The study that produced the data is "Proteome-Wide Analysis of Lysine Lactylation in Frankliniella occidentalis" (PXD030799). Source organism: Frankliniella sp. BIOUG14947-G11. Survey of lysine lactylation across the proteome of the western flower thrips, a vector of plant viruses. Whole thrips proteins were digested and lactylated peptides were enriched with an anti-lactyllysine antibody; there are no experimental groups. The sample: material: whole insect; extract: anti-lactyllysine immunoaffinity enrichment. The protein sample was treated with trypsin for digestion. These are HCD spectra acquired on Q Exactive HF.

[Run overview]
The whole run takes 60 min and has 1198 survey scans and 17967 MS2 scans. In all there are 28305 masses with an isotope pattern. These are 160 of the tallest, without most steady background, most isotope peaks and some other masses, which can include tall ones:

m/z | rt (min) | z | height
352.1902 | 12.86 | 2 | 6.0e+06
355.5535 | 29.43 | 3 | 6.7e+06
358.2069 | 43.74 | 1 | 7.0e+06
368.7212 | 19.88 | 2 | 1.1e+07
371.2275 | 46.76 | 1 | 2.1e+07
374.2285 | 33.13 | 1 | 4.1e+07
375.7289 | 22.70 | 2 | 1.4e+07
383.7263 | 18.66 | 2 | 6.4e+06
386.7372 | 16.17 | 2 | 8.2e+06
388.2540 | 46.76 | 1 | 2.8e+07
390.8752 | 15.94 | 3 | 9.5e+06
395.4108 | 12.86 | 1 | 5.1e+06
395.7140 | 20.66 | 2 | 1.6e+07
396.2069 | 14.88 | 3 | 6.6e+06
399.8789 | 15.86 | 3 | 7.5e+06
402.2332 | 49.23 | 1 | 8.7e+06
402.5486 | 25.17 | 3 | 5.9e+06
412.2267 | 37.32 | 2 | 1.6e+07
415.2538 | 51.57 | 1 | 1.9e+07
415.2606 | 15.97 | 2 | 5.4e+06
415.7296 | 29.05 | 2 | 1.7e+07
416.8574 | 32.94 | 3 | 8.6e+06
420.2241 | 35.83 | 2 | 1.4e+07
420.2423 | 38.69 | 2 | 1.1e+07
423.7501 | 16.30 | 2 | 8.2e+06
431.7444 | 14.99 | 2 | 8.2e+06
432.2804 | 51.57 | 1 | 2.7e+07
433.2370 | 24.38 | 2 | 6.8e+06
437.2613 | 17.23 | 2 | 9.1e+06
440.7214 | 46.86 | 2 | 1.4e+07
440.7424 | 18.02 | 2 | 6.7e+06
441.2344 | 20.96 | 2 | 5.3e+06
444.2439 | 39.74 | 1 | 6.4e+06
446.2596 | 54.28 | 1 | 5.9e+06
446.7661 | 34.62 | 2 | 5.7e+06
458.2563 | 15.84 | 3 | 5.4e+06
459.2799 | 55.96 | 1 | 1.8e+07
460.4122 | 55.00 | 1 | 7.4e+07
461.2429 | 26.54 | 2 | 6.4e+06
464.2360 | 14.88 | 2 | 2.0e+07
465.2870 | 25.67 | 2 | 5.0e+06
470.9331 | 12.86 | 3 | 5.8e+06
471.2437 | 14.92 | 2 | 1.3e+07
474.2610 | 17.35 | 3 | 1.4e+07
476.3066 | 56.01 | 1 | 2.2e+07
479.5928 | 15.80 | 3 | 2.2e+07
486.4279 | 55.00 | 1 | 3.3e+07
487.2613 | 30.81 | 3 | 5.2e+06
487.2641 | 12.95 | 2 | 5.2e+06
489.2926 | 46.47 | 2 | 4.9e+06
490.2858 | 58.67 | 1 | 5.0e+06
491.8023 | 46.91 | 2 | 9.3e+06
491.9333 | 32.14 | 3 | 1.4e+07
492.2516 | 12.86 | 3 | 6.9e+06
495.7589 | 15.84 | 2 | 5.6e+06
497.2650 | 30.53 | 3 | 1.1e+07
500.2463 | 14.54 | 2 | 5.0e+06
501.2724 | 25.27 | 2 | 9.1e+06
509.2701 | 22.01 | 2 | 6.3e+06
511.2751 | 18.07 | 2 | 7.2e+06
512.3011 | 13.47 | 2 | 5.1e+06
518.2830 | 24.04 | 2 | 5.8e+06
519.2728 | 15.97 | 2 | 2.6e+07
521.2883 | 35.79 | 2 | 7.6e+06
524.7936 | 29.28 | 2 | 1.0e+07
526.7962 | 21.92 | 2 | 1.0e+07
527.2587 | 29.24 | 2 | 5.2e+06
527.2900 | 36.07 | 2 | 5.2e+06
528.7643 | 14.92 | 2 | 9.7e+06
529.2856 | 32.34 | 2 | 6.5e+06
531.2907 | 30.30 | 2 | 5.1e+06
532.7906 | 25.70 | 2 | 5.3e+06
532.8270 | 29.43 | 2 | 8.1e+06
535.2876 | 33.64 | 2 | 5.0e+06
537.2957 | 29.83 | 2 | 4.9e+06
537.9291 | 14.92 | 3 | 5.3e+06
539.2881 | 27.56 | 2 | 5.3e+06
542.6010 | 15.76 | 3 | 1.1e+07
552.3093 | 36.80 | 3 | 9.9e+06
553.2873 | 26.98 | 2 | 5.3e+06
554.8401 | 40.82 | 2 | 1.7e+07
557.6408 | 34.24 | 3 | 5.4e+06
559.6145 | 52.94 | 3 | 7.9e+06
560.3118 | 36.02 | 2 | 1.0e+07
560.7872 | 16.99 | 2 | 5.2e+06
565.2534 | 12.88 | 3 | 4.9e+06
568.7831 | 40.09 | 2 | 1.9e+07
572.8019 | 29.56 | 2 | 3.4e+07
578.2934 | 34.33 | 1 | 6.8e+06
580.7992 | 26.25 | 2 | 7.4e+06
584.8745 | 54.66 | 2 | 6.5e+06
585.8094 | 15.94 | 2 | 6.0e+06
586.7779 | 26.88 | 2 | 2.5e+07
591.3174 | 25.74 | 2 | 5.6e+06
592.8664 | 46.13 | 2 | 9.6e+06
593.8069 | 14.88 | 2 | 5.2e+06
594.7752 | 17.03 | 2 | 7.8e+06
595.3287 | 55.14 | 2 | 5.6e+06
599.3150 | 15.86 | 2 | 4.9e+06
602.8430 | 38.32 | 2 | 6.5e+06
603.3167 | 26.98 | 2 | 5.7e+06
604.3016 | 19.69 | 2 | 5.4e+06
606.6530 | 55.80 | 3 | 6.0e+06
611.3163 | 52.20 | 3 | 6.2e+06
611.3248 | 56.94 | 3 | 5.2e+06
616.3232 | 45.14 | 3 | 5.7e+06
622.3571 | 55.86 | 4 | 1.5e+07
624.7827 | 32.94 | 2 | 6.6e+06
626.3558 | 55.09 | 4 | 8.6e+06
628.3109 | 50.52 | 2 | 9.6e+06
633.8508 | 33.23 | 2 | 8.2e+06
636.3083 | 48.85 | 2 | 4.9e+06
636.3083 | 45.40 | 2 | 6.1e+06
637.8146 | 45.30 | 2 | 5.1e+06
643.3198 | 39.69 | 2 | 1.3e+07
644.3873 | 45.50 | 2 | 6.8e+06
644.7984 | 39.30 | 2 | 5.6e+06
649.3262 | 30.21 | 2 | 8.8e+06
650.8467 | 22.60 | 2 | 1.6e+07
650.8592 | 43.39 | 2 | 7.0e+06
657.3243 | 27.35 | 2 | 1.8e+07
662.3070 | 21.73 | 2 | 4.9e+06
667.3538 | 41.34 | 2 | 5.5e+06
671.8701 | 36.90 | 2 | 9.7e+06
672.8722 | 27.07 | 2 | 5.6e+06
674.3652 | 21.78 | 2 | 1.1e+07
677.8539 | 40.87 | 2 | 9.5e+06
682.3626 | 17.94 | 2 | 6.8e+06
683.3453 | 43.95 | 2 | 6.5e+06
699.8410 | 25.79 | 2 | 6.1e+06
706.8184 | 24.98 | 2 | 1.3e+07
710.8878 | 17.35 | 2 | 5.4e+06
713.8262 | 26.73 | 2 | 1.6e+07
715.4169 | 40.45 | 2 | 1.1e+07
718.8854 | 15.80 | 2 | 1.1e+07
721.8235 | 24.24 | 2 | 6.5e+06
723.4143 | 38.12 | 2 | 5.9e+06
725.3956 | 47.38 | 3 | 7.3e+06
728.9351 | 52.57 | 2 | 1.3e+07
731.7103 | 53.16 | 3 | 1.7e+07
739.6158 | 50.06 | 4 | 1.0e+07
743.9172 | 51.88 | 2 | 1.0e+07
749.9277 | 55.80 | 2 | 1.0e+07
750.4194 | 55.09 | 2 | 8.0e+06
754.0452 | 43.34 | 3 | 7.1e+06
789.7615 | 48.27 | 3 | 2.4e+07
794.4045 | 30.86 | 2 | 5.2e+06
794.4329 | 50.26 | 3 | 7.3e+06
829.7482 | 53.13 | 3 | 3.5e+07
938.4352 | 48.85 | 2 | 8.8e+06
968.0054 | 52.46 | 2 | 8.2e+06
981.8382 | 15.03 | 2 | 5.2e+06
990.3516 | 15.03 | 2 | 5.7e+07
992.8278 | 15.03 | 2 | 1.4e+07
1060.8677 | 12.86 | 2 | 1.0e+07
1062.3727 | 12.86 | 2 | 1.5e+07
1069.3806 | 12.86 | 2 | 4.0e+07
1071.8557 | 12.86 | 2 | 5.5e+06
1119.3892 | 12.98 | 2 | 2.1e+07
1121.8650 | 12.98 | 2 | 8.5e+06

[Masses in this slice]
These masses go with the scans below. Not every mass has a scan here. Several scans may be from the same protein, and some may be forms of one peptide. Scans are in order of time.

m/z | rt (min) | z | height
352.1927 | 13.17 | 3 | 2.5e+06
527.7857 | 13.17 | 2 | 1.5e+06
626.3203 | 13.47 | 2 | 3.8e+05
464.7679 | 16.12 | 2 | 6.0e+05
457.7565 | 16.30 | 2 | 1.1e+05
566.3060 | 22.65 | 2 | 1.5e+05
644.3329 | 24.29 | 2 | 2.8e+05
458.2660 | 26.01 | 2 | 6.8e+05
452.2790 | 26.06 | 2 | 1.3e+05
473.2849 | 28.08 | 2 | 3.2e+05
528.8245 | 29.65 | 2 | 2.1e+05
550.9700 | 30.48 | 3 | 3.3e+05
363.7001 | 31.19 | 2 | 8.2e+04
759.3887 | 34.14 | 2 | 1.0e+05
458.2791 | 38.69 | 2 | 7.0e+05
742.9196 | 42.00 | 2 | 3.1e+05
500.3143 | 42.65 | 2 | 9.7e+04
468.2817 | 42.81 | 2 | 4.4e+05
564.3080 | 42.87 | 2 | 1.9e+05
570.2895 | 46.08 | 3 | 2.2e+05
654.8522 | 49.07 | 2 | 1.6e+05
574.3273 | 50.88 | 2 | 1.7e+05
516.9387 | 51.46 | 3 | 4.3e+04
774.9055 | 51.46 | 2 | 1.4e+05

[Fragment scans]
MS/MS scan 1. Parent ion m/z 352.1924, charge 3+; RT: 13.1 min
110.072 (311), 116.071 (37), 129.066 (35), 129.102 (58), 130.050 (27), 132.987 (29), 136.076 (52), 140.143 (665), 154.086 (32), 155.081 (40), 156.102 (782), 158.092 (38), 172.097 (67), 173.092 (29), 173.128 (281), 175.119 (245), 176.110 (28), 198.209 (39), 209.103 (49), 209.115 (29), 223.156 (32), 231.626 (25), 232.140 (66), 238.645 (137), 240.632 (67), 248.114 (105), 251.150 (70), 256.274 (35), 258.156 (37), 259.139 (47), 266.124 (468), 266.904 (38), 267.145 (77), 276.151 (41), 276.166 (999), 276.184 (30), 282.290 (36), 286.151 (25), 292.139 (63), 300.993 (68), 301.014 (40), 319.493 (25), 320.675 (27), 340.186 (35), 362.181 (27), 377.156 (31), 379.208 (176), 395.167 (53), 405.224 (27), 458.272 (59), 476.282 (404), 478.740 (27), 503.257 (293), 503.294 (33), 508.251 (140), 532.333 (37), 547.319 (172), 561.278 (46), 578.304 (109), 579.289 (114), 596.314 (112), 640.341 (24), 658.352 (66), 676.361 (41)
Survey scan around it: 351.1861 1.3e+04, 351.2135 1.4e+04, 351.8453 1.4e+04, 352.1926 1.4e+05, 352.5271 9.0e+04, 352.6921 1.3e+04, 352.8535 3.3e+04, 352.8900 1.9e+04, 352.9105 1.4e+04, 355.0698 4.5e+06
Rank 1: GAHIEAK[Lactyl]TR (90%)
From: Uncharacterized protein LOC113210314 isoform X1 (LOC113210314, A0A9C6U6A1, Frankliniella occidentalis)
Assigned peaks:
- H immonium, 110.072
- b(2)+, 129.066
- y(1)-NH3+, 158.092
- y(1)+, 175.119
- internal-AH, 209.103
- internal-HI-CO, 223.156
- y(3)++, 238.645
- b(3)-H2O+, 248.114
- internal-HI, 251.150
- y(2)-H2O+, 258.156
- y(2)-NH3+, 259.139
- b(3)+, 266.124
- y(2)+, 276.166
- b(4)+, 379.208
- y(3)-H2O+, 458.272
- y(3)+, 476.282
- b(5)+, 508.251
- y(4)+, 547.319
- b(6)-H2O+, 561.278
- b(6)+, 579.289
- y(5)-H2O+, 658.352
- y(5)+, 676.361

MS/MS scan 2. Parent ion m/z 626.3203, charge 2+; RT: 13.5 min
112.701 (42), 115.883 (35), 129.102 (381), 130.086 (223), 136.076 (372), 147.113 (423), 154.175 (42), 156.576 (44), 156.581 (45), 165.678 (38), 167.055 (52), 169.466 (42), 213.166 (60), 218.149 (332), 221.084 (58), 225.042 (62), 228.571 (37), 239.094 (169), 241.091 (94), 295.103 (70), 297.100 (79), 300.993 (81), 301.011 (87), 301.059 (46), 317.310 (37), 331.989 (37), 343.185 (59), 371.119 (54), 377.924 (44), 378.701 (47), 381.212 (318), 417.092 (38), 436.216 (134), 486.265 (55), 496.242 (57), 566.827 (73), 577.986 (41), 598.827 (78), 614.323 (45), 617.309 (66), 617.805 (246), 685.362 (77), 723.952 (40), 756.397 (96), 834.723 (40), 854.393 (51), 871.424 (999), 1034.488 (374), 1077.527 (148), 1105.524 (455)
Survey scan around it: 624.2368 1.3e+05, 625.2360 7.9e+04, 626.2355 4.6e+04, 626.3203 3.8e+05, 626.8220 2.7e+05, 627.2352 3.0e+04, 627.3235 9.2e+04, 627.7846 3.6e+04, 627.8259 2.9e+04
Rank 1: RK[Lactyl]EQAADYAK (85%)
From: 40S ribosomal protein S6 (LOC113210896, A0A6J1SZV4, Frankliniella occidentalis)
Assigned peaks:
- y(1)-H2O+, 129.102
- y(1)-NH3+, 130.086
- Y immonium, 136.076
- y(1)+, 147.113
- y(2)+, 218.149
- b(5)++, 343.185
- b(6)++, 378.701
- y(3)+, 381.212
- b(7)++, 436.216
- b(3)+, 486.265
- y(4)+, 496.242
- b(4)+, 614.323
- precursor-H2O++, 617.309
- precursor-NH3++, 617.805
- b(5)+, 685.362
- b(6)+, 756.397
- b(7)-NH3+, 854.393
- b(7)+, 871.424
- b(8)+, 1034.488
- y(9)-H2O+, 1077.527
- b(9)+, 1105.524

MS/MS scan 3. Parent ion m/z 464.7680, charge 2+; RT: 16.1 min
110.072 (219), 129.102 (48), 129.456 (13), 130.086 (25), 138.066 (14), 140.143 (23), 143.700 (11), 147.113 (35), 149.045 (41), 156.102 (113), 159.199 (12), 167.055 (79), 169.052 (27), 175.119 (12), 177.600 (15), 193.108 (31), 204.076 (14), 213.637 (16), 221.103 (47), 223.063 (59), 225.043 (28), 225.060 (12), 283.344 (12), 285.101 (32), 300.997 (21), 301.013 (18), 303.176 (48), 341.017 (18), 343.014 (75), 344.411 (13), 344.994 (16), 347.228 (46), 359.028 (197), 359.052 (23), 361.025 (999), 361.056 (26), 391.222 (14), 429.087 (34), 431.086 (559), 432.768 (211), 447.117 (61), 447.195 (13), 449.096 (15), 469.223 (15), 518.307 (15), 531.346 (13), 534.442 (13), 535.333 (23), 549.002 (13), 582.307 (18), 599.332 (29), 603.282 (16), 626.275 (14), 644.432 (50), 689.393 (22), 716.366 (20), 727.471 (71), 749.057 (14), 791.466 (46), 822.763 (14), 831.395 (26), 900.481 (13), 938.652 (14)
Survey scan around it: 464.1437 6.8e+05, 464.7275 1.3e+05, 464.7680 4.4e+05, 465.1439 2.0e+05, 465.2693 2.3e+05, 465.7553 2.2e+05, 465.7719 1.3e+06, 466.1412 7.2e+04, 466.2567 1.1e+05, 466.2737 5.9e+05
Rank 1: HM[Oxidation]LALK[Lactyl]K (40%)
From: 40S ribosomal protein S6 (LOC113210896, A0A6J1SZV4, Frankliniella occidentalis), if the peptide is right
Assigned peaks:
- H immonium, 110.072
- y(1)-H2O+, 129.102
- y(1)-NH3+, 130.086
- y(1)+, 147.113
- b(2)-CH4SO+, 221.103
- b(2)+, 285.101
- y(2)+, 347.228
- precursor-CH4SO++, 432.768
- b(4)+, 469.223
- b(5)-CH4SO+, 518.307
- y(4)+, 531.346
- b(5)+, 582.307
- y(5)+, 644.432
- y(6)-CH4SO+, 727.471
- y(6)+, 791.466

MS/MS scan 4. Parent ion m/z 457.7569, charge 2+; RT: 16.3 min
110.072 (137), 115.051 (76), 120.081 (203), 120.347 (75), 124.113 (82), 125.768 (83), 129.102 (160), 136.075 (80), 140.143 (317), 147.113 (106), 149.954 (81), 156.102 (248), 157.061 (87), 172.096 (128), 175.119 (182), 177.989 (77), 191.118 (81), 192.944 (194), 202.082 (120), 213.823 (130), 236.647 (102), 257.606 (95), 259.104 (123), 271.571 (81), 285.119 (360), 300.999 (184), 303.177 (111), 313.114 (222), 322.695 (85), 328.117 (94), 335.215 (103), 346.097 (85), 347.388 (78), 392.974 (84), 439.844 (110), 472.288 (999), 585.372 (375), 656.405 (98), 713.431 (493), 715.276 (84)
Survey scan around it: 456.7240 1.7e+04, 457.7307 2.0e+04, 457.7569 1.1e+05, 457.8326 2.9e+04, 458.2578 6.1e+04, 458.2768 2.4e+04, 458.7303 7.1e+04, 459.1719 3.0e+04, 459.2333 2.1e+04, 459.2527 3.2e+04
Rank 1: SNGAIPK[Lactyl]R (90%)
From: Dual E2 ubiquitin-conjugating enzyme/E3 ubiquitin-protein ligase BIRC6 (LOC113204864, A0A9C6WY95, Frankliniella occidentalis)
Assigned peaks:
- y(1)+, 175.119
- b(2)+, 202.082
- b(3)+, 259.104
- b(4)-NH3+, 313.114
- y(3)+, 472.288
- y(4)+, 585.372
- y(5)+, 656.405
- y(6)+, 713.431

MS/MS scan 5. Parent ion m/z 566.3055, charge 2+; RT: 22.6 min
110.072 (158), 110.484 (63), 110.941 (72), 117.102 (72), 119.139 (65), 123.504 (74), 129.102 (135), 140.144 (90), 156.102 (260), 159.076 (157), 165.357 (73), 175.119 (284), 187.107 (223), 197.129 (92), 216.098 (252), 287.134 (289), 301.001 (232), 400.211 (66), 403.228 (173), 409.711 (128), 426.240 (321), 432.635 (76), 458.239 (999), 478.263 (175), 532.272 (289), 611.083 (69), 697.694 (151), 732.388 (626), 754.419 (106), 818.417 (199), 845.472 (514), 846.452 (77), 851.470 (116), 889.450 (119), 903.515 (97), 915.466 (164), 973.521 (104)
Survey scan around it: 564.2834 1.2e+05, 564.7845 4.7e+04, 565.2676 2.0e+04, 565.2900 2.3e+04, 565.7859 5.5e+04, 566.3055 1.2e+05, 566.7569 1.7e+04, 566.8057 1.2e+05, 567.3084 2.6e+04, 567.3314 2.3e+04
Rank 1: TGQIK[Lactyl]EVER (90%)
From: Clathrin heavy chain (LOC113213253, A0A6J1T8P2, Frankliniella occidentalis)
Assigned peaks:
- b(2)+, 159.076
- y(1)+, 175.119
- b(3)+, 287.134
- y(3)+, 403.228
- y(7)-H2O++, 478.263
- y(4)+, 532.272
- y(5)+, 732.388
- y(6)+, 845.472
- y(7)+, 973.521

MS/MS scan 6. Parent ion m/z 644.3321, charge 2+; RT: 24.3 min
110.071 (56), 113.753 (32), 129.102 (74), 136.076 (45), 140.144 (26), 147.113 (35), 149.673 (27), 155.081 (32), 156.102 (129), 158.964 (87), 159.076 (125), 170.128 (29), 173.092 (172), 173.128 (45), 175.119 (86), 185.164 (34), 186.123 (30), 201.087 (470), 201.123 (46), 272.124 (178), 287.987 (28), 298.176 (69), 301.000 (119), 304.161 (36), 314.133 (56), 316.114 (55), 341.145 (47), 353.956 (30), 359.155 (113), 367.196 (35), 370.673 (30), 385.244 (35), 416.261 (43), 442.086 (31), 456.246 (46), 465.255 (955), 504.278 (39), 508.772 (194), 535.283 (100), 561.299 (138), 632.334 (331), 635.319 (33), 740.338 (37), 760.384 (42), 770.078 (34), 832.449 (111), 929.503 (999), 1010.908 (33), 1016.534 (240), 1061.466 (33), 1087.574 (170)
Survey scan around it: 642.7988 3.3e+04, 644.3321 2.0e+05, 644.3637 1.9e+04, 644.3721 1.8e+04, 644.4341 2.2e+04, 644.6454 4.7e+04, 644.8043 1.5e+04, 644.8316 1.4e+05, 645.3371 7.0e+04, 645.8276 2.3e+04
Rank 1: AEASPK[Lactyl]AGSLER (90%)
From: Muscle-specific protein 300 kDa (LOC113208293, A0A9C6WVU9, Frankliniella occidentalis)
Assigned peaks:
- internal-AS, 159.076
- a(2)+, 173.092
- internal-SL-CO, 173.128
- y(1)+, 175.119
- b(2)+, 201.087
- internal-SL, 201.123
- b(3)+, 272.124
- internal-PK[Lactyl], 298.176
- y(2)+, 304.161
- b(4)-H2O+, 341.145
- b(4)+, 359.155
- y(8)-H2O++, 456.246
- y(8)++, 465.255
- y(4)+, 504.278
- y(9)++, 508.772
- y(10)-H2O++, 535.283
- y(5)+, 561.299
- y(6)+, 632.334
- precursor-H2O++, 635.319
- y(7)+, 832.449
- y(8)+, 929.503
- y(9)+, 1016.534
- y(10)+, 1087.574

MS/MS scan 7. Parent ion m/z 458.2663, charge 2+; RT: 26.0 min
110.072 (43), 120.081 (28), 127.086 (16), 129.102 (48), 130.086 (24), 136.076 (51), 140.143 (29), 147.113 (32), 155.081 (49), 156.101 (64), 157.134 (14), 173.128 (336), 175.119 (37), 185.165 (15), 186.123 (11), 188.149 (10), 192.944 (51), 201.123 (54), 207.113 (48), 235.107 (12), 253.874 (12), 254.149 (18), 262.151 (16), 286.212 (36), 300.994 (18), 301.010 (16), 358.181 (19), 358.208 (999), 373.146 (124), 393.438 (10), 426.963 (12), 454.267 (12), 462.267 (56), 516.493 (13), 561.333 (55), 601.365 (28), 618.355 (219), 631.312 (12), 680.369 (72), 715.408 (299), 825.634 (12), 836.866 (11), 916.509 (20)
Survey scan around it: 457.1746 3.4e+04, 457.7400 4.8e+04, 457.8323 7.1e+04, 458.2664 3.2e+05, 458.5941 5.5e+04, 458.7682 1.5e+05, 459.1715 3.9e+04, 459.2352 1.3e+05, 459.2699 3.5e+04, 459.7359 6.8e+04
Rank 1: SLPGVK[Lactyl]SR (90%)
From: Isocitrate dehydrogenase [NAD] subunit, mitochondrial (LOC113203485, A0A6J1S5F6, Frankliniella occidentalis)
Assigned peaks:
- internal-PG-CO, 127.086
- internal-PG, 155.081
- a(2)+, 173.128
- y(1)+, 175.119
- b(2)+, 201.123
- internal-PGV, 254.149
- y(2)+, 262.151
- y(6)++, 358.208
- b(5)+, 454.267
- y(3)+, 462.267
- y(4)+, 561.333
- y(5)+, 618.355
- y(6)+, 715.408

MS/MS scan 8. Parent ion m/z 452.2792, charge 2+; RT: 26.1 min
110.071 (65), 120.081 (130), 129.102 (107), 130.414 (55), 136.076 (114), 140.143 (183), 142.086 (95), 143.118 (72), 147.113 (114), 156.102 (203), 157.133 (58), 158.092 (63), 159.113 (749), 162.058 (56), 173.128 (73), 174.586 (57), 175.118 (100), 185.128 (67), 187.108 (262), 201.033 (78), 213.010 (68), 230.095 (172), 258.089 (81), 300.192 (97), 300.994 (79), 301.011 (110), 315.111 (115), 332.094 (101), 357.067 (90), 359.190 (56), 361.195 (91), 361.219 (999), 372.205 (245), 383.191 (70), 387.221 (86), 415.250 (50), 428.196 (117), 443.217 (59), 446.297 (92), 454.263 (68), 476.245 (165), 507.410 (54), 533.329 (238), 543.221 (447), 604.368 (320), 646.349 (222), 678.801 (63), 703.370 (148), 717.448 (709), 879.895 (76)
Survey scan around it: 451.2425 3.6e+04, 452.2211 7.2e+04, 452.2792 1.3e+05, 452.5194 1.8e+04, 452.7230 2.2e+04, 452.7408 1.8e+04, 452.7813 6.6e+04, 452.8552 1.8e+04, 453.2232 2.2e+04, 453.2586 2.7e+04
Rank 1: SVLASK[Lactyl]VK (90%)
From: Uncharacterized protein LOC113202287 isoform X1 (LOC113202287, A0A6J1S076, Frankliniella occidentalis)
Assigned peaks:
- y(1)-H2O+, 129.102
- y(1)+, 147.113
- a(2)+, 159.113
- b(2)+, 187.108
- b(3)+, 300.192
- internal-ASK[Lactyl], 359.190
- internal-SK[Lactyl]V, 387.221
- y(3)+, 446.297
- y(4)+, 533.329
- y(5)+, 604.368
- y(6)+, 717.448

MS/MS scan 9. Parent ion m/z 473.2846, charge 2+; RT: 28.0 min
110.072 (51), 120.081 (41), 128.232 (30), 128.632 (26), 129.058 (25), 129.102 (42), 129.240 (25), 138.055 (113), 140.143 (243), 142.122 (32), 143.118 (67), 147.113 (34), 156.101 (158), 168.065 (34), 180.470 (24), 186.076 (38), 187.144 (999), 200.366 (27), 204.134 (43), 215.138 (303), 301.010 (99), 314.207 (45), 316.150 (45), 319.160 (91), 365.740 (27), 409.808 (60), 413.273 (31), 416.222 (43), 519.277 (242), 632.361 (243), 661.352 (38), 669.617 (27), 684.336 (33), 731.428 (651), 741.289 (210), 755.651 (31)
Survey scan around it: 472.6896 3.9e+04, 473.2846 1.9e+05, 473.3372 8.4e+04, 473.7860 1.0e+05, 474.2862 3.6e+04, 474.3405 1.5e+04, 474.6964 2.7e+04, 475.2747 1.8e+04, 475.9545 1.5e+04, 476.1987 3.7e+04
Rank 1: TIVIK[Lactyl]DGK (90%)
From: Muscle-specific protein 300 kDa (LOC113208293, A0A9C6WVU9, Frankliniella occidentalis)
Assigned peaks:
- y(1)-H2O+, 129.102
- y(1)+, 147.113
- a(2)+, 187.144
- y(2)+, 204.134
- b(2)+, 215.138
- b(3)+, 314.207
- internal-K[Lactyl]D, 316.150
- y(3)+, 319.160
- internal-VIK[Lactyl], 413.273
- y(4)+, 519.277
- y(5)+, 632.361
- y(6)+, 731.428

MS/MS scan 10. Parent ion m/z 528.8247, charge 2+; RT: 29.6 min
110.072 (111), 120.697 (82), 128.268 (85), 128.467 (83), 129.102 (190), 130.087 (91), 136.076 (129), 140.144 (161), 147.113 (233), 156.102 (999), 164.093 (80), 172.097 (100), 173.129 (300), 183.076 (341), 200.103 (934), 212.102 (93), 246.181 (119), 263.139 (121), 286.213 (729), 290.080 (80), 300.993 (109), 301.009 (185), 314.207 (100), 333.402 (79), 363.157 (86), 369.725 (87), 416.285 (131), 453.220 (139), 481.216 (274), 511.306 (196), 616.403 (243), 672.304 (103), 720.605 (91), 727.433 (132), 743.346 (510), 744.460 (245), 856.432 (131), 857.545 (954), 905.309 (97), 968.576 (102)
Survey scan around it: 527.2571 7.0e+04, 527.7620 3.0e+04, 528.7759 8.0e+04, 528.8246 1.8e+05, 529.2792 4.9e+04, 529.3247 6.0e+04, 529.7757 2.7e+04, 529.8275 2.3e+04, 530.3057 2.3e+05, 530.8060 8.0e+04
Rank 1: AQLQK[Lactyl]GLVK (90%)
From: Clathrin heavy chain (LOC113213253, A0A6J1T8P2, Frankliniella occidentalis)
Assigned peaks:
- y(1)-H2O+, 129.102
- y(1)-NH3+, 130.087
- y(1)+, 147.113
- b(2)-NH3+, 183.076
- b(2)+, 200.103
- y(2)+, 246.181
- y(4)+, 416.285
- y(5)+, 616.403
- y(6)-NH3+, 727.433
- y(6)+, 744.460
- y(7)+, 857.545
- y(8)-NH3+, 968.576

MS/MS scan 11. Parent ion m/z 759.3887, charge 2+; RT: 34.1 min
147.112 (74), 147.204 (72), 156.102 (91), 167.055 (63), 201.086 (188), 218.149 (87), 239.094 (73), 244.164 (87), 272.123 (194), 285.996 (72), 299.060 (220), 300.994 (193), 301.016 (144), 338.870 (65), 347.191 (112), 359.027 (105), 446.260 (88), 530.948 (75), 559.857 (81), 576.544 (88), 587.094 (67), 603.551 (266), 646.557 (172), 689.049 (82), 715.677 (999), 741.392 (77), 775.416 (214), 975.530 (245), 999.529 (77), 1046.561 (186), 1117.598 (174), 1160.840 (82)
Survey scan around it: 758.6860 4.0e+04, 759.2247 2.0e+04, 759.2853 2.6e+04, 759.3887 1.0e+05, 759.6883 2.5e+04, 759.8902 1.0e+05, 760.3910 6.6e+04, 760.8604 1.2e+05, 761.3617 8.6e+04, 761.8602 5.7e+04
Rank 1: EAAEAAK[Lactyl]TEVVEAK (90%)
From: Uncharacterized protein LOC113210314 isoform X1 (LOC113210314, A0A9C6U6A1, Frankliniella occidentalis)
Assigned peaks:
- y(1)+, 147.112
- b(2)+, 201.086
- y(2)+, 218.149
- b(3)+, 272.123
- y(3)+, 347.191
- y(4)+, 446.260
- y(7)+, 775.416
- y(8)+, 975.530
- y(9)+, 1046.561
- y(10)+, 1117.598

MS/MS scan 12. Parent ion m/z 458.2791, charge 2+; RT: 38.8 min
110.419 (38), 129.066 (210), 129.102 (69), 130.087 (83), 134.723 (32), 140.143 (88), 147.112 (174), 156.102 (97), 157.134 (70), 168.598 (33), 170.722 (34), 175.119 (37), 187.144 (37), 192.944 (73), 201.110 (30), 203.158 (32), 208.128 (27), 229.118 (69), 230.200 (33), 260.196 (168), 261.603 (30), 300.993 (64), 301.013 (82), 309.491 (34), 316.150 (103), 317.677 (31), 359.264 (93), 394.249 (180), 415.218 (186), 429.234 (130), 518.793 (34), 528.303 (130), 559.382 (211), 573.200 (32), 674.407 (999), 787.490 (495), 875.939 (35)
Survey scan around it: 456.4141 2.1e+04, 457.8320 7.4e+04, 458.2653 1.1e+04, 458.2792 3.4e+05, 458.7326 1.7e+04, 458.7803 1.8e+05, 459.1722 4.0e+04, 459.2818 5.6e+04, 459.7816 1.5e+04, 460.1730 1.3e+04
Rank 1: GAIDK[Lactyl]VLK (90%)
From: Isocitrate dehydrogenase [NAD] subunit, mitochondrial (LOC113203485, A0A6J1S5F6, Frankliniella occidentalis)
Assigned peaks:
- b(2)+, 129.066
- y(1)-H2O+, 129.102
- y(1)-NH3+, 130.087
- y(1)+, 147.112
- internal-ID, 229.118
- y(2)+, 260.196
- internal-DK[Lactyl], 316.150
- y(3)+, 359.264
- y(6)++, 394.249
- internal-DK[Lactyl]V, 415.218
- internal-IDK[Lactyl], 429.234
- internal-IDK[Lactyl]V, 528.303
- y(4)+, 559.382
- y(5)+, 674.407
- y(6)+, 787.490

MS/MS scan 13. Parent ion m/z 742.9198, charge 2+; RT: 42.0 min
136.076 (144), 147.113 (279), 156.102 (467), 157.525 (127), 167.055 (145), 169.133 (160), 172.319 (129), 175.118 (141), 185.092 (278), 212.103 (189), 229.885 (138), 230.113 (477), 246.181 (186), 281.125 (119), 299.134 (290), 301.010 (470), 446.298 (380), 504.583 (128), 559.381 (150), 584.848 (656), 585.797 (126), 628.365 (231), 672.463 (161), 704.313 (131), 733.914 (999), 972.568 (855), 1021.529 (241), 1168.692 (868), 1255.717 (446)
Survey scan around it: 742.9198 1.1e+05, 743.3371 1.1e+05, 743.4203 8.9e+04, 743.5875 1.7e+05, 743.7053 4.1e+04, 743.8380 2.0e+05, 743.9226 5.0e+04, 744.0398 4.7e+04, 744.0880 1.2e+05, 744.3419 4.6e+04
Rank 1: QTSPVGENIIK[Lactyl]VK (90%)
From: Muscle-specific protein 300 kDa (LOC113208293, A0A9C6WVU9, Frankliniella occidentalis)
Assigned peaks:
- y(1)+, 147.113
- internal-SP, 185.092
- b(2)-H2O+, 212.103
- b(2)+, 230.113
- y(2)+, 246.181
- b(3)-H2O+, 299.134
- y(3)+, 446.298
- y(4)+, 559.381
- y(10)++, 584.848
- y(11)++, 628.365
- y(5)+, 672.463
- precursor-H2O++, 733.914
- y(8)+, 972.568
- b(10)-H2O+, 1021.529
- y(10)+, 1168.692
- y(11)+, 1255.717

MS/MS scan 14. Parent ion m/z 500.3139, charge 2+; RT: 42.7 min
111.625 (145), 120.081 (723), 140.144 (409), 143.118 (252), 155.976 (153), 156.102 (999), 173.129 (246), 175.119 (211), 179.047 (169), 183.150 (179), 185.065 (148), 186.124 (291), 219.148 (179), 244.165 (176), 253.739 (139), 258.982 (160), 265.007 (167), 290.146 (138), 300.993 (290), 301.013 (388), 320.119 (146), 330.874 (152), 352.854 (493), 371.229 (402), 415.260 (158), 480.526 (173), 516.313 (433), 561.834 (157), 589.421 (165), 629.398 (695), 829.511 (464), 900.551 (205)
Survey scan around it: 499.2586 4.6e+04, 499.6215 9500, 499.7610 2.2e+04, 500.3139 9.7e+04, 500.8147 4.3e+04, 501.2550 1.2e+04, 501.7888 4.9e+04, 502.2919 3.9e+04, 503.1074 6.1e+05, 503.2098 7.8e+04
Rank 1: VAK[Lactyl]LLLDR (90%)
From: Uncharacterized protein LOC113210314 isoform X1 (LOC113210314, A0A9C6U6A1, Frankliniella occidentalis)
Assigned peaks:
- a(2)+, 143.118
- y(1)+, 175.119
- y(2)+, 290.146
- b(3)+, 371.229
- y(6)++, 415.260
- y(4)+, 516.313
- y(5)+, 629.398
- y(6)+, 829.511
- y(7)+, 900.551

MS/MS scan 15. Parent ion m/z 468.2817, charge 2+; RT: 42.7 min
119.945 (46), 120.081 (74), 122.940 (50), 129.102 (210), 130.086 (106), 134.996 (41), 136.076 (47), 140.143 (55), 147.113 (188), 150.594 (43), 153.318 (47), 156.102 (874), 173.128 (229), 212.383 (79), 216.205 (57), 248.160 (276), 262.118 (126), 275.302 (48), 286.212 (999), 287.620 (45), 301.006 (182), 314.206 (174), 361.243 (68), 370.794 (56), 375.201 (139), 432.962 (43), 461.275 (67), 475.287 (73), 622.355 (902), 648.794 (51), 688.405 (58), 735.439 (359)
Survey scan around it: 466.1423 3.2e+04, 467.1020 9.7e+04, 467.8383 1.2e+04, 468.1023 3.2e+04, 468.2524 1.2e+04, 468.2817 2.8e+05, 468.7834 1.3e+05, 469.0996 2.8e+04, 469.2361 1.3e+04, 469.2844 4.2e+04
Rank 1: K[Lactyl]LFNLTK (90%)
From: 40S ribosomal protein S6 (LOC113210896, A0A6J1SZV4, Frankliniella occidentalis)
Assigned peaks:
- F immonium, 120.081
- y(1)-H2O+, 129.102
- y(1)-NH3+, 130.086
- y(1)+, 147.113
- a(1)+, 173.128
- y(2)+, 248.160
- internal-FN, 262.118
- a(2)+, 286.212
- b(2)+, 314.206
- y(3)+, 361.243
- internal-LFN, 375.201
- b(3)+, 461.275
- y(4)+, 475.287
- y(5)+, 622.355
- b(5)+, 688.405
- y(6)+, 735.439

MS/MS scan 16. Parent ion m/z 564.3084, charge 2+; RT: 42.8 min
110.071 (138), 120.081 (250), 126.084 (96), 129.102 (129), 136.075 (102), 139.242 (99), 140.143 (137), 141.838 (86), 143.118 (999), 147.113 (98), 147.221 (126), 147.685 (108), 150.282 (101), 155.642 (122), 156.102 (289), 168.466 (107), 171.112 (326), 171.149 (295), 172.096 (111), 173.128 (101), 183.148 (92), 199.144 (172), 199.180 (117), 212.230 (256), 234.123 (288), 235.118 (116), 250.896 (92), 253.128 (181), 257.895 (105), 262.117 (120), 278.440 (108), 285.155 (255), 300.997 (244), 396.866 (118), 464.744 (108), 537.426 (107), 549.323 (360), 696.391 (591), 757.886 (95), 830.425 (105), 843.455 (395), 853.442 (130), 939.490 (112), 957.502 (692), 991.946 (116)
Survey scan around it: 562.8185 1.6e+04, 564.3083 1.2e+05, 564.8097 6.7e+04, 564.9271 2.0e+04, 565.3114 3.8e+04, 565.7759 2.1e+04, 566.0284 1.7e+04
Rank 1: AVNFFTK[Lactyl]TK (90%)
From: Clathrin heavy chain (LOC113213253, A0A6J1T8P2, Frankliniella occidentalis)
Assigned peaks:
- F immonium, 120.081
- y(1)-H2O+, 129.102
- a(2)+, 143.118
- y(1)+, 147.113
- b(2)+, 171.112
- internal-NF-CO, 234.123
- internal-NF, 262.117
- b(3)+, 285.155
- y(4)+, 549.323
- y(5)+, 696.391
- y(6)+, 843.455
- y(7)-H2O+, 939.490
- y(7)+, 957.502

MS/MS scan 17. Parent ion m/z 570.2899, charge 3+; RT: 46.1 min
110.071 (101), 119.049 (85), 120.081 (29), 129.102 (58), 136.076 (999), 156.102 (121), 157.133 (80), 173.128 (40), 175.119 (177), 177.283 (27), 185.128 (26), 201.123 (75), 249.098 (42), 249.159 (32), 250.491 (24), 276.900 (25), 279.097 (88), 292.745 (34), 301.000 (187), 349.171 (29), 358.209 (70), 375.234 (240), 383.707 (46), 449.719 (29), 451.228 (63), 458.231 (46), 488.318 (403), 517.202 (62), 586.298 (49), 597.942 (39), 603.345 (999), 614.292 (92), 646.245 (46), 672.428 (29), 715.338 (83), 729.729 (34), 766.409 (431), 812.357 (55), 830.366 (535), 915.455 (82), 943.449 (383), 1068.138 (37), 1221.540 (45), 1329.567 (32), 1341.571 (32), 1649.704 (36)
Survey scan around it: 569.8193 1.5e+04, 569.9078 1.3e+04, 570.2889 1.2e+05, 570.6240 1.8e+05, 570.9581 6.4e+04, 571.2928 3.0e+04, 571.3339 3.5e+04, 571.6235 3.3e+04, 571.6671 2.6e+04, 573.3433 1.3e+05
Rank 1: ALEHYTDLYDIK[Lactyl]R (90%)
From: Clathrin heavy chain (LOC113213253, A0A6J1T8P2, Frankliniella occidentalis)
Assigned peaks:
- H immonium, 110.071
- Y immonium, 136.076
- a(2)+, 157.133
- y(1)+, 175.119
- b(2)+, 185.128
- internal-YD, 279.097
- b(6)-H2O++, 349.171
- y(2)-NH3+, 358.209
- y(2)+, 375.234
- y(5)++, 383.707
- b(4)+, 451.228
- y(3)+, 488.318
- internal-HYTD, 517.202
- a(5)+, 586.298
- y(4)+, 603.345
- b(5)+, 614.292
- b(6)+, 715.338
- y(5)+, 766.409
- b(7)-H2O+, 812.357
- b(7)+, 830.366
- a(8)+, 915.455
- b(8)+, 943.449
- b(10)+, 1221.540

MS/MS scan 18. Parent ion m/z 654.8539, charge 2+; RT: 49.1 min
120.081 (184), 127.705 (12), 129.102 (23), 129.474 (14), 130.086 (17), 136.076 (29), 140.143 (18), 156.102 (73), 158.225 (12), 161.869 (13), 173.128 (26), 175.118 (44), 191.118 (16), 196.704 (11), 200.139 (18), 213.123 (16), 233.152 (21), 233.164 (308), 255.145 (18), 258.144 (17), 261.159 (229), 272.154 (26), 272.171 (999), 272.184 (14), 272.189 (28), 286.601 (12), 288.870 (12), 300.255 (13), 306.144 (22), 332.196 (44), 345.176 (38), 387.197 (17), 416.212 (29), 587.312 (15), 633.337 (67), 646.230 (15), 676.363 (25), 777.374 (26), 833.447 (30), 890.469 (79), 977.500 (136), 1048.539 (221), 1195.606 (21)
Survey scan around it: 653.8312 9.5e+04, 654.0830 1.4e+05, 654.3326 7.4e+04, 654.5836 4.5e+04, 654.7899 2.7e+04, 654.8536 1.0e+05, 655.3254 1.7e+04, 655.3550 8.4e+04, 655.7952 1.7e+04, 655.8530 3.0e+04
Rank 1: LFASGK[Lactyl]FVDPR (90%)
From: Mitochondrial enolase superfamily member 1 (LOC113208026, A0A9C6XAM7, Frankliniella occidentalis)
Assigned peaks:
- F immonium, 120.081
- y(1)+, 175.118
- a(2)+, 233.164
- y(2)-NH3+, 255.145
- internal-GK[Lactyl], 258.144
- b(2)+, 261.159
- y(2)+, 272.171
- internal-FAS, 306.144
- b(3)+, 332.196
- internal-SGK[Lactyl], 345.176
- y(3)+, 387.197
- internal-ASGK[Lactyl], 416.212
- y(5)+, 633.337
- b(6)+, 676.363
- y(6)+, 833.447
- y(7)+, 890.469
- y(8)+, 977.500
- y(9)+, 1048.539
- y(10)+, 1195.606

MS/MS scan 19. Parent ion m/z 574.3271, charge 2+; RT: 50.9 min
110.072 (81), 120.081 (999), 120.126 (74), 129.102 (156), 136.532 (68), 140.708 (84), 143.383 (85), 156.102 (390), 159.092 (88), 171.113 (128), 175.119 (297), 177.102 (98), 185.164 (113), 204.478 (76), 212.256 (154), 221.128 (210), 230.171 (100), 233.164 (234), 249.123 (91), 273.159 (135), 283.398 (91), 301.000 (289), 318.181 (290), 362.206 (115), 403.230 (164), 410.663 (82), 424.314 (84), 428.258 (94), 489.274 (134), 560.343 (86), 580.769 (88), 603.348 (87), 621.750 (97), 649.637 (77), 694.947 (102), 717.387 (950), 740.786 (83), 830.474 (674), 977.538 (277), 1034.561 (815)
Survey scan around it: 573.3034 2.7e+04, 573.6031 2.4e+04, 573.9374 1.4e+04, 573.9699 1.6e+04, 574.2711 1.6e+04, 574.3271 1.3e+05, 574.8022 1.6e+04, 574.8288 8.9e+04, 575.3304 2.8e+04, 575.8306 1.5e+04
Rank 1: IGFARLDK[Lactyl]R (60%)
From: Uncharacterized protein LOC127751528 (LOC127751528, A0A9C6X8K3, Frankliniella occidentalis), if the peptide is right
Assigned peaks:
- F immonium, 120.081
- b(2)+, 171.113
- y(1)+, 175.119
- b(5)++, 273.159
- b(3)+, 318.181
- y(7)++, 489.274
- y(4)+, 603.348
- y(6)+, 830.474
- y(7)+, 977.538
- y(8)+, 1034.561

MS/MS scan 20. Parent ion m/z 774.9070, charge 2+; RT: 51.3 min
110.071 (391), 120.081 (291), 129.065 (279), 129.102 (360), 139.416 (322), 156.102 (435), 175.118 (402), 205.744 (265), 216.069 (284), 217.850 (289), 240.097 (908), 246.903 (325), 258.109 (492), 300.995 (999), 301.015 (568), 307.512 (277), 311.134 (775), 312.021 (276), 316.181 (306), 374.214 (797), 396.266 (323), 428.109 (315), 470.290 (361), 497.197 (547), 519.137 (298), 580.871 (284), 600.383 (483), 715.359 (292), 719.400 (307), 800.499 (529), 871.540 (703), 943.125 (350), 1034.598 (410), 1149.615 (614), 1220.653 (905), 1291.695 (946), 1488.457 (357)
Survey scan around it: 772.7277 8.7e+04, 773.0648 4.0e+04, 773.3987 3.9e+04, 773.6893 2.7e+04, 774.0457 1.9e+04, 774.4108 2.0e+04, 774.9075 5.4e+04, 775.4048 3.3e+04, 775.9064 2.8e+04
Rank 1: EQAADYAK[Lactyl]LLAQR (90%)
From: 40S ribosomal protein S6 (LOC113210896, A0A6J1SZV4, Frankliniella occidentalis)
Assigned peaks:
- y(1)+, 175.118
- b(2)-H2O+, 240.097
- b(2)+, 258.109
- b(3)-H2O+, 311.134
- y(3)+, 374.214
- b(5)-H2O+, 497.197
- y(5)+, 600.383
- y(6)+, 800.499
- y(7)+, 871.540
- y(8)+, 1034.598
- y(9)+, 1149.615
- y(10)+, 1220.653
- y(11)+, 1291.695

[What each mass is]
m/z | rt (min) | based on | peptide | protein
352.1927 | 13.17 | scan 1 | GAHIEAK[Lactyl]TR | Uncharacterized protein LOC113210314 isoform X1 (A0A9C6U6A1)
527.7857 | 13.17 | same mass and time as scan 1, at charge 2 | GAHIEAK[Lactyl]TR | Uncharacterized protein LOC113210314 isoform X1 (A0A9C6U6A1)
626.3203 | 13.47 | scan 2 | RK[Lactyl]EQAADYAK | 40S ribosomal protein S6 (A0A6J1SZV4)
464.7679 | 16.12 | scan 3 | HM[Oxidation]LALK[Lactyl]K (only a guess) | 40S ribosomal protein S6 (A0A6J1SZV4), if the peptide is right
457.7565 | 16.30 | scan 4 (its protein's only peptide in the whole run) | SNGAIPK[Lactyl]R | Dual E2 ubiquitin-conjugating enzyme/E3 ubiquitin-protein ligase BIRC6 (A0A9C6WY95) (rests on one peptide)
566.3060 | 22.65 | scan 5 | TGQIK[Lactyl]EVER | Clathrin heavy chain (A0A6J1T8P2)
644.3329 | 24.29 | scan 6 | AEASPK[Lactyl]AGSLER | Muscle-specific protein 300 kDa (A0A9C6WVU9)
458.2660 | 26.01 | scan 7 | SLPGVK[Lactyl]SR | Isocitrate dehydrogenase [NAD] subunit, mitochondrial (A0A6J1S5F6)
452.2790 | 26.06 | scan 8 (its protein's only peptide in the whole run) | SVLASK[Lactyl]VK | Uncharacterized protein LOC113202287 isoform X1 (A0A6J1S076) (rests on one peptide)
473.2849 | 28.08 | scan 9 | TIVIK[Lactyl]DGK | Muscle-specific protein 300 kDa (A0A9C6WVU9)
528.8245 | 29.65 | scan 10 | AQLQK[Lactyl]GLVK | Clathrin heavy chain (A0A6J1T8P2)
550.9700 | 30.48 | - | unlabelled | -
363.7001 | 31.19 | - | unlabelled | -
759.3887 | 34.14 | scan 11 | EAAEAAK[Lactyl]TEVVEAK | Uncharacterized protein LOC113210314 isoform X1 (A0A9C6U6A1)
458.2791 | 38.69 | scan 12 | GAIDK[Lactyl]VLK | Isocitrate dehydrogenase [NAD] subunit, mitochondrial (A0A6J1S5F6)
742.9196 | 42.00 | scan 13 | QTSPVGENIIK[Lactyl]VK | Muscle-specific protein 300 kDa (A0A9C6WVU9)
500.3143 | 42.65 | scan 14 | VAK[Lactyl]LLLDR | Uncharacterized protein LOC113210314 isoform X1 (A0A9C6U6A1)
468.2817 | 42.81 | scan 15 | K[Lactyl]LFNLTK | 40S ribosomal protein S6 (A0A6J1SZV4)
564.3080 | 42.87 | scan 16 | AVNFFTK[Lactyl]TK | Clathrin heavy chain (A0A6J1T8P2)
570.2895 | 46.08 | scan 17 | ALEHYTDLYDIK[Lactyl]R | Clathrin heavy chain (A0A6J1T8P2)
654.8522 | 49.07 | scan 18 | LFASGK[Lactyl]FVDPR | Mitochondrial enolase superfamily member 1 (A0A9C6XAM7)
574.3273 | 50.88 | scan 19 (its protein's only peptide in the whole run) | IGFARLDK[Lactyl]R (uncertain) | Uncharacterized protein LOC127751528 (A0A9C6X8K3), if the peptide is right (rests on one peptide)
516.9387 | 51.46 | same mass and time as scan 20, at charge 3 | EQAADYAK[Lactyl]LLAQR | 40S ribosomal protein S6 (A0A6J1SZV4)
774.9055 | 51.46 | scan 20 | EQAADYAK[Lactyl]LLAQR | 40S ribosomal protein S6 (A0A6J1SZV4)

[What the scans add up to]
- Scans 1, 11 and 14: 3 peptides of Uncharacterized protein LOC113210314 isoform X1 (LOC113210314, A0A9C6U6A1, Frankliniella occidentalis). These scans cover residues 336-344, 427-434 and 3655-3668 of its 8629 residues.
- Scans 2, 15 and 20: 3 peptides of 40S ribosomal protein S6 (LOC113210896, A0A6J1SZV4, Frankliniella occidentalis). These scans cover residues 143-149 and 203-217 of its 253 residues. Scan 3 may belong here too.
- Scans 5, 10, 16 and 17: 4 peptides of Clathrin heavy chain (LOC113213253, A0A6J1T8P2, Frankliniella occidentalis). These scans cover residues 633-645, 745-753, 1121-1129 and 1442-1450 of its 1678 residues.
- Scans 6, 9 and 13: 3 peptides of Muscle-specific protein 300 kDa (LOC113208293, A0A9C6WVU9, Frankliniella occidentalis). These scans cover residues 2084-2108 and 2297-2304 of its 5665 residues.
- Scans 7 and 12: 2 peptides of Isocitrate dehydrogenase [NAD] subunit, mitochondrial (LOC113203485, A0A6J1S5F6, Frankliniella occidentalis). These scans cover residues 148-155 and 348-355 of its 382 residues.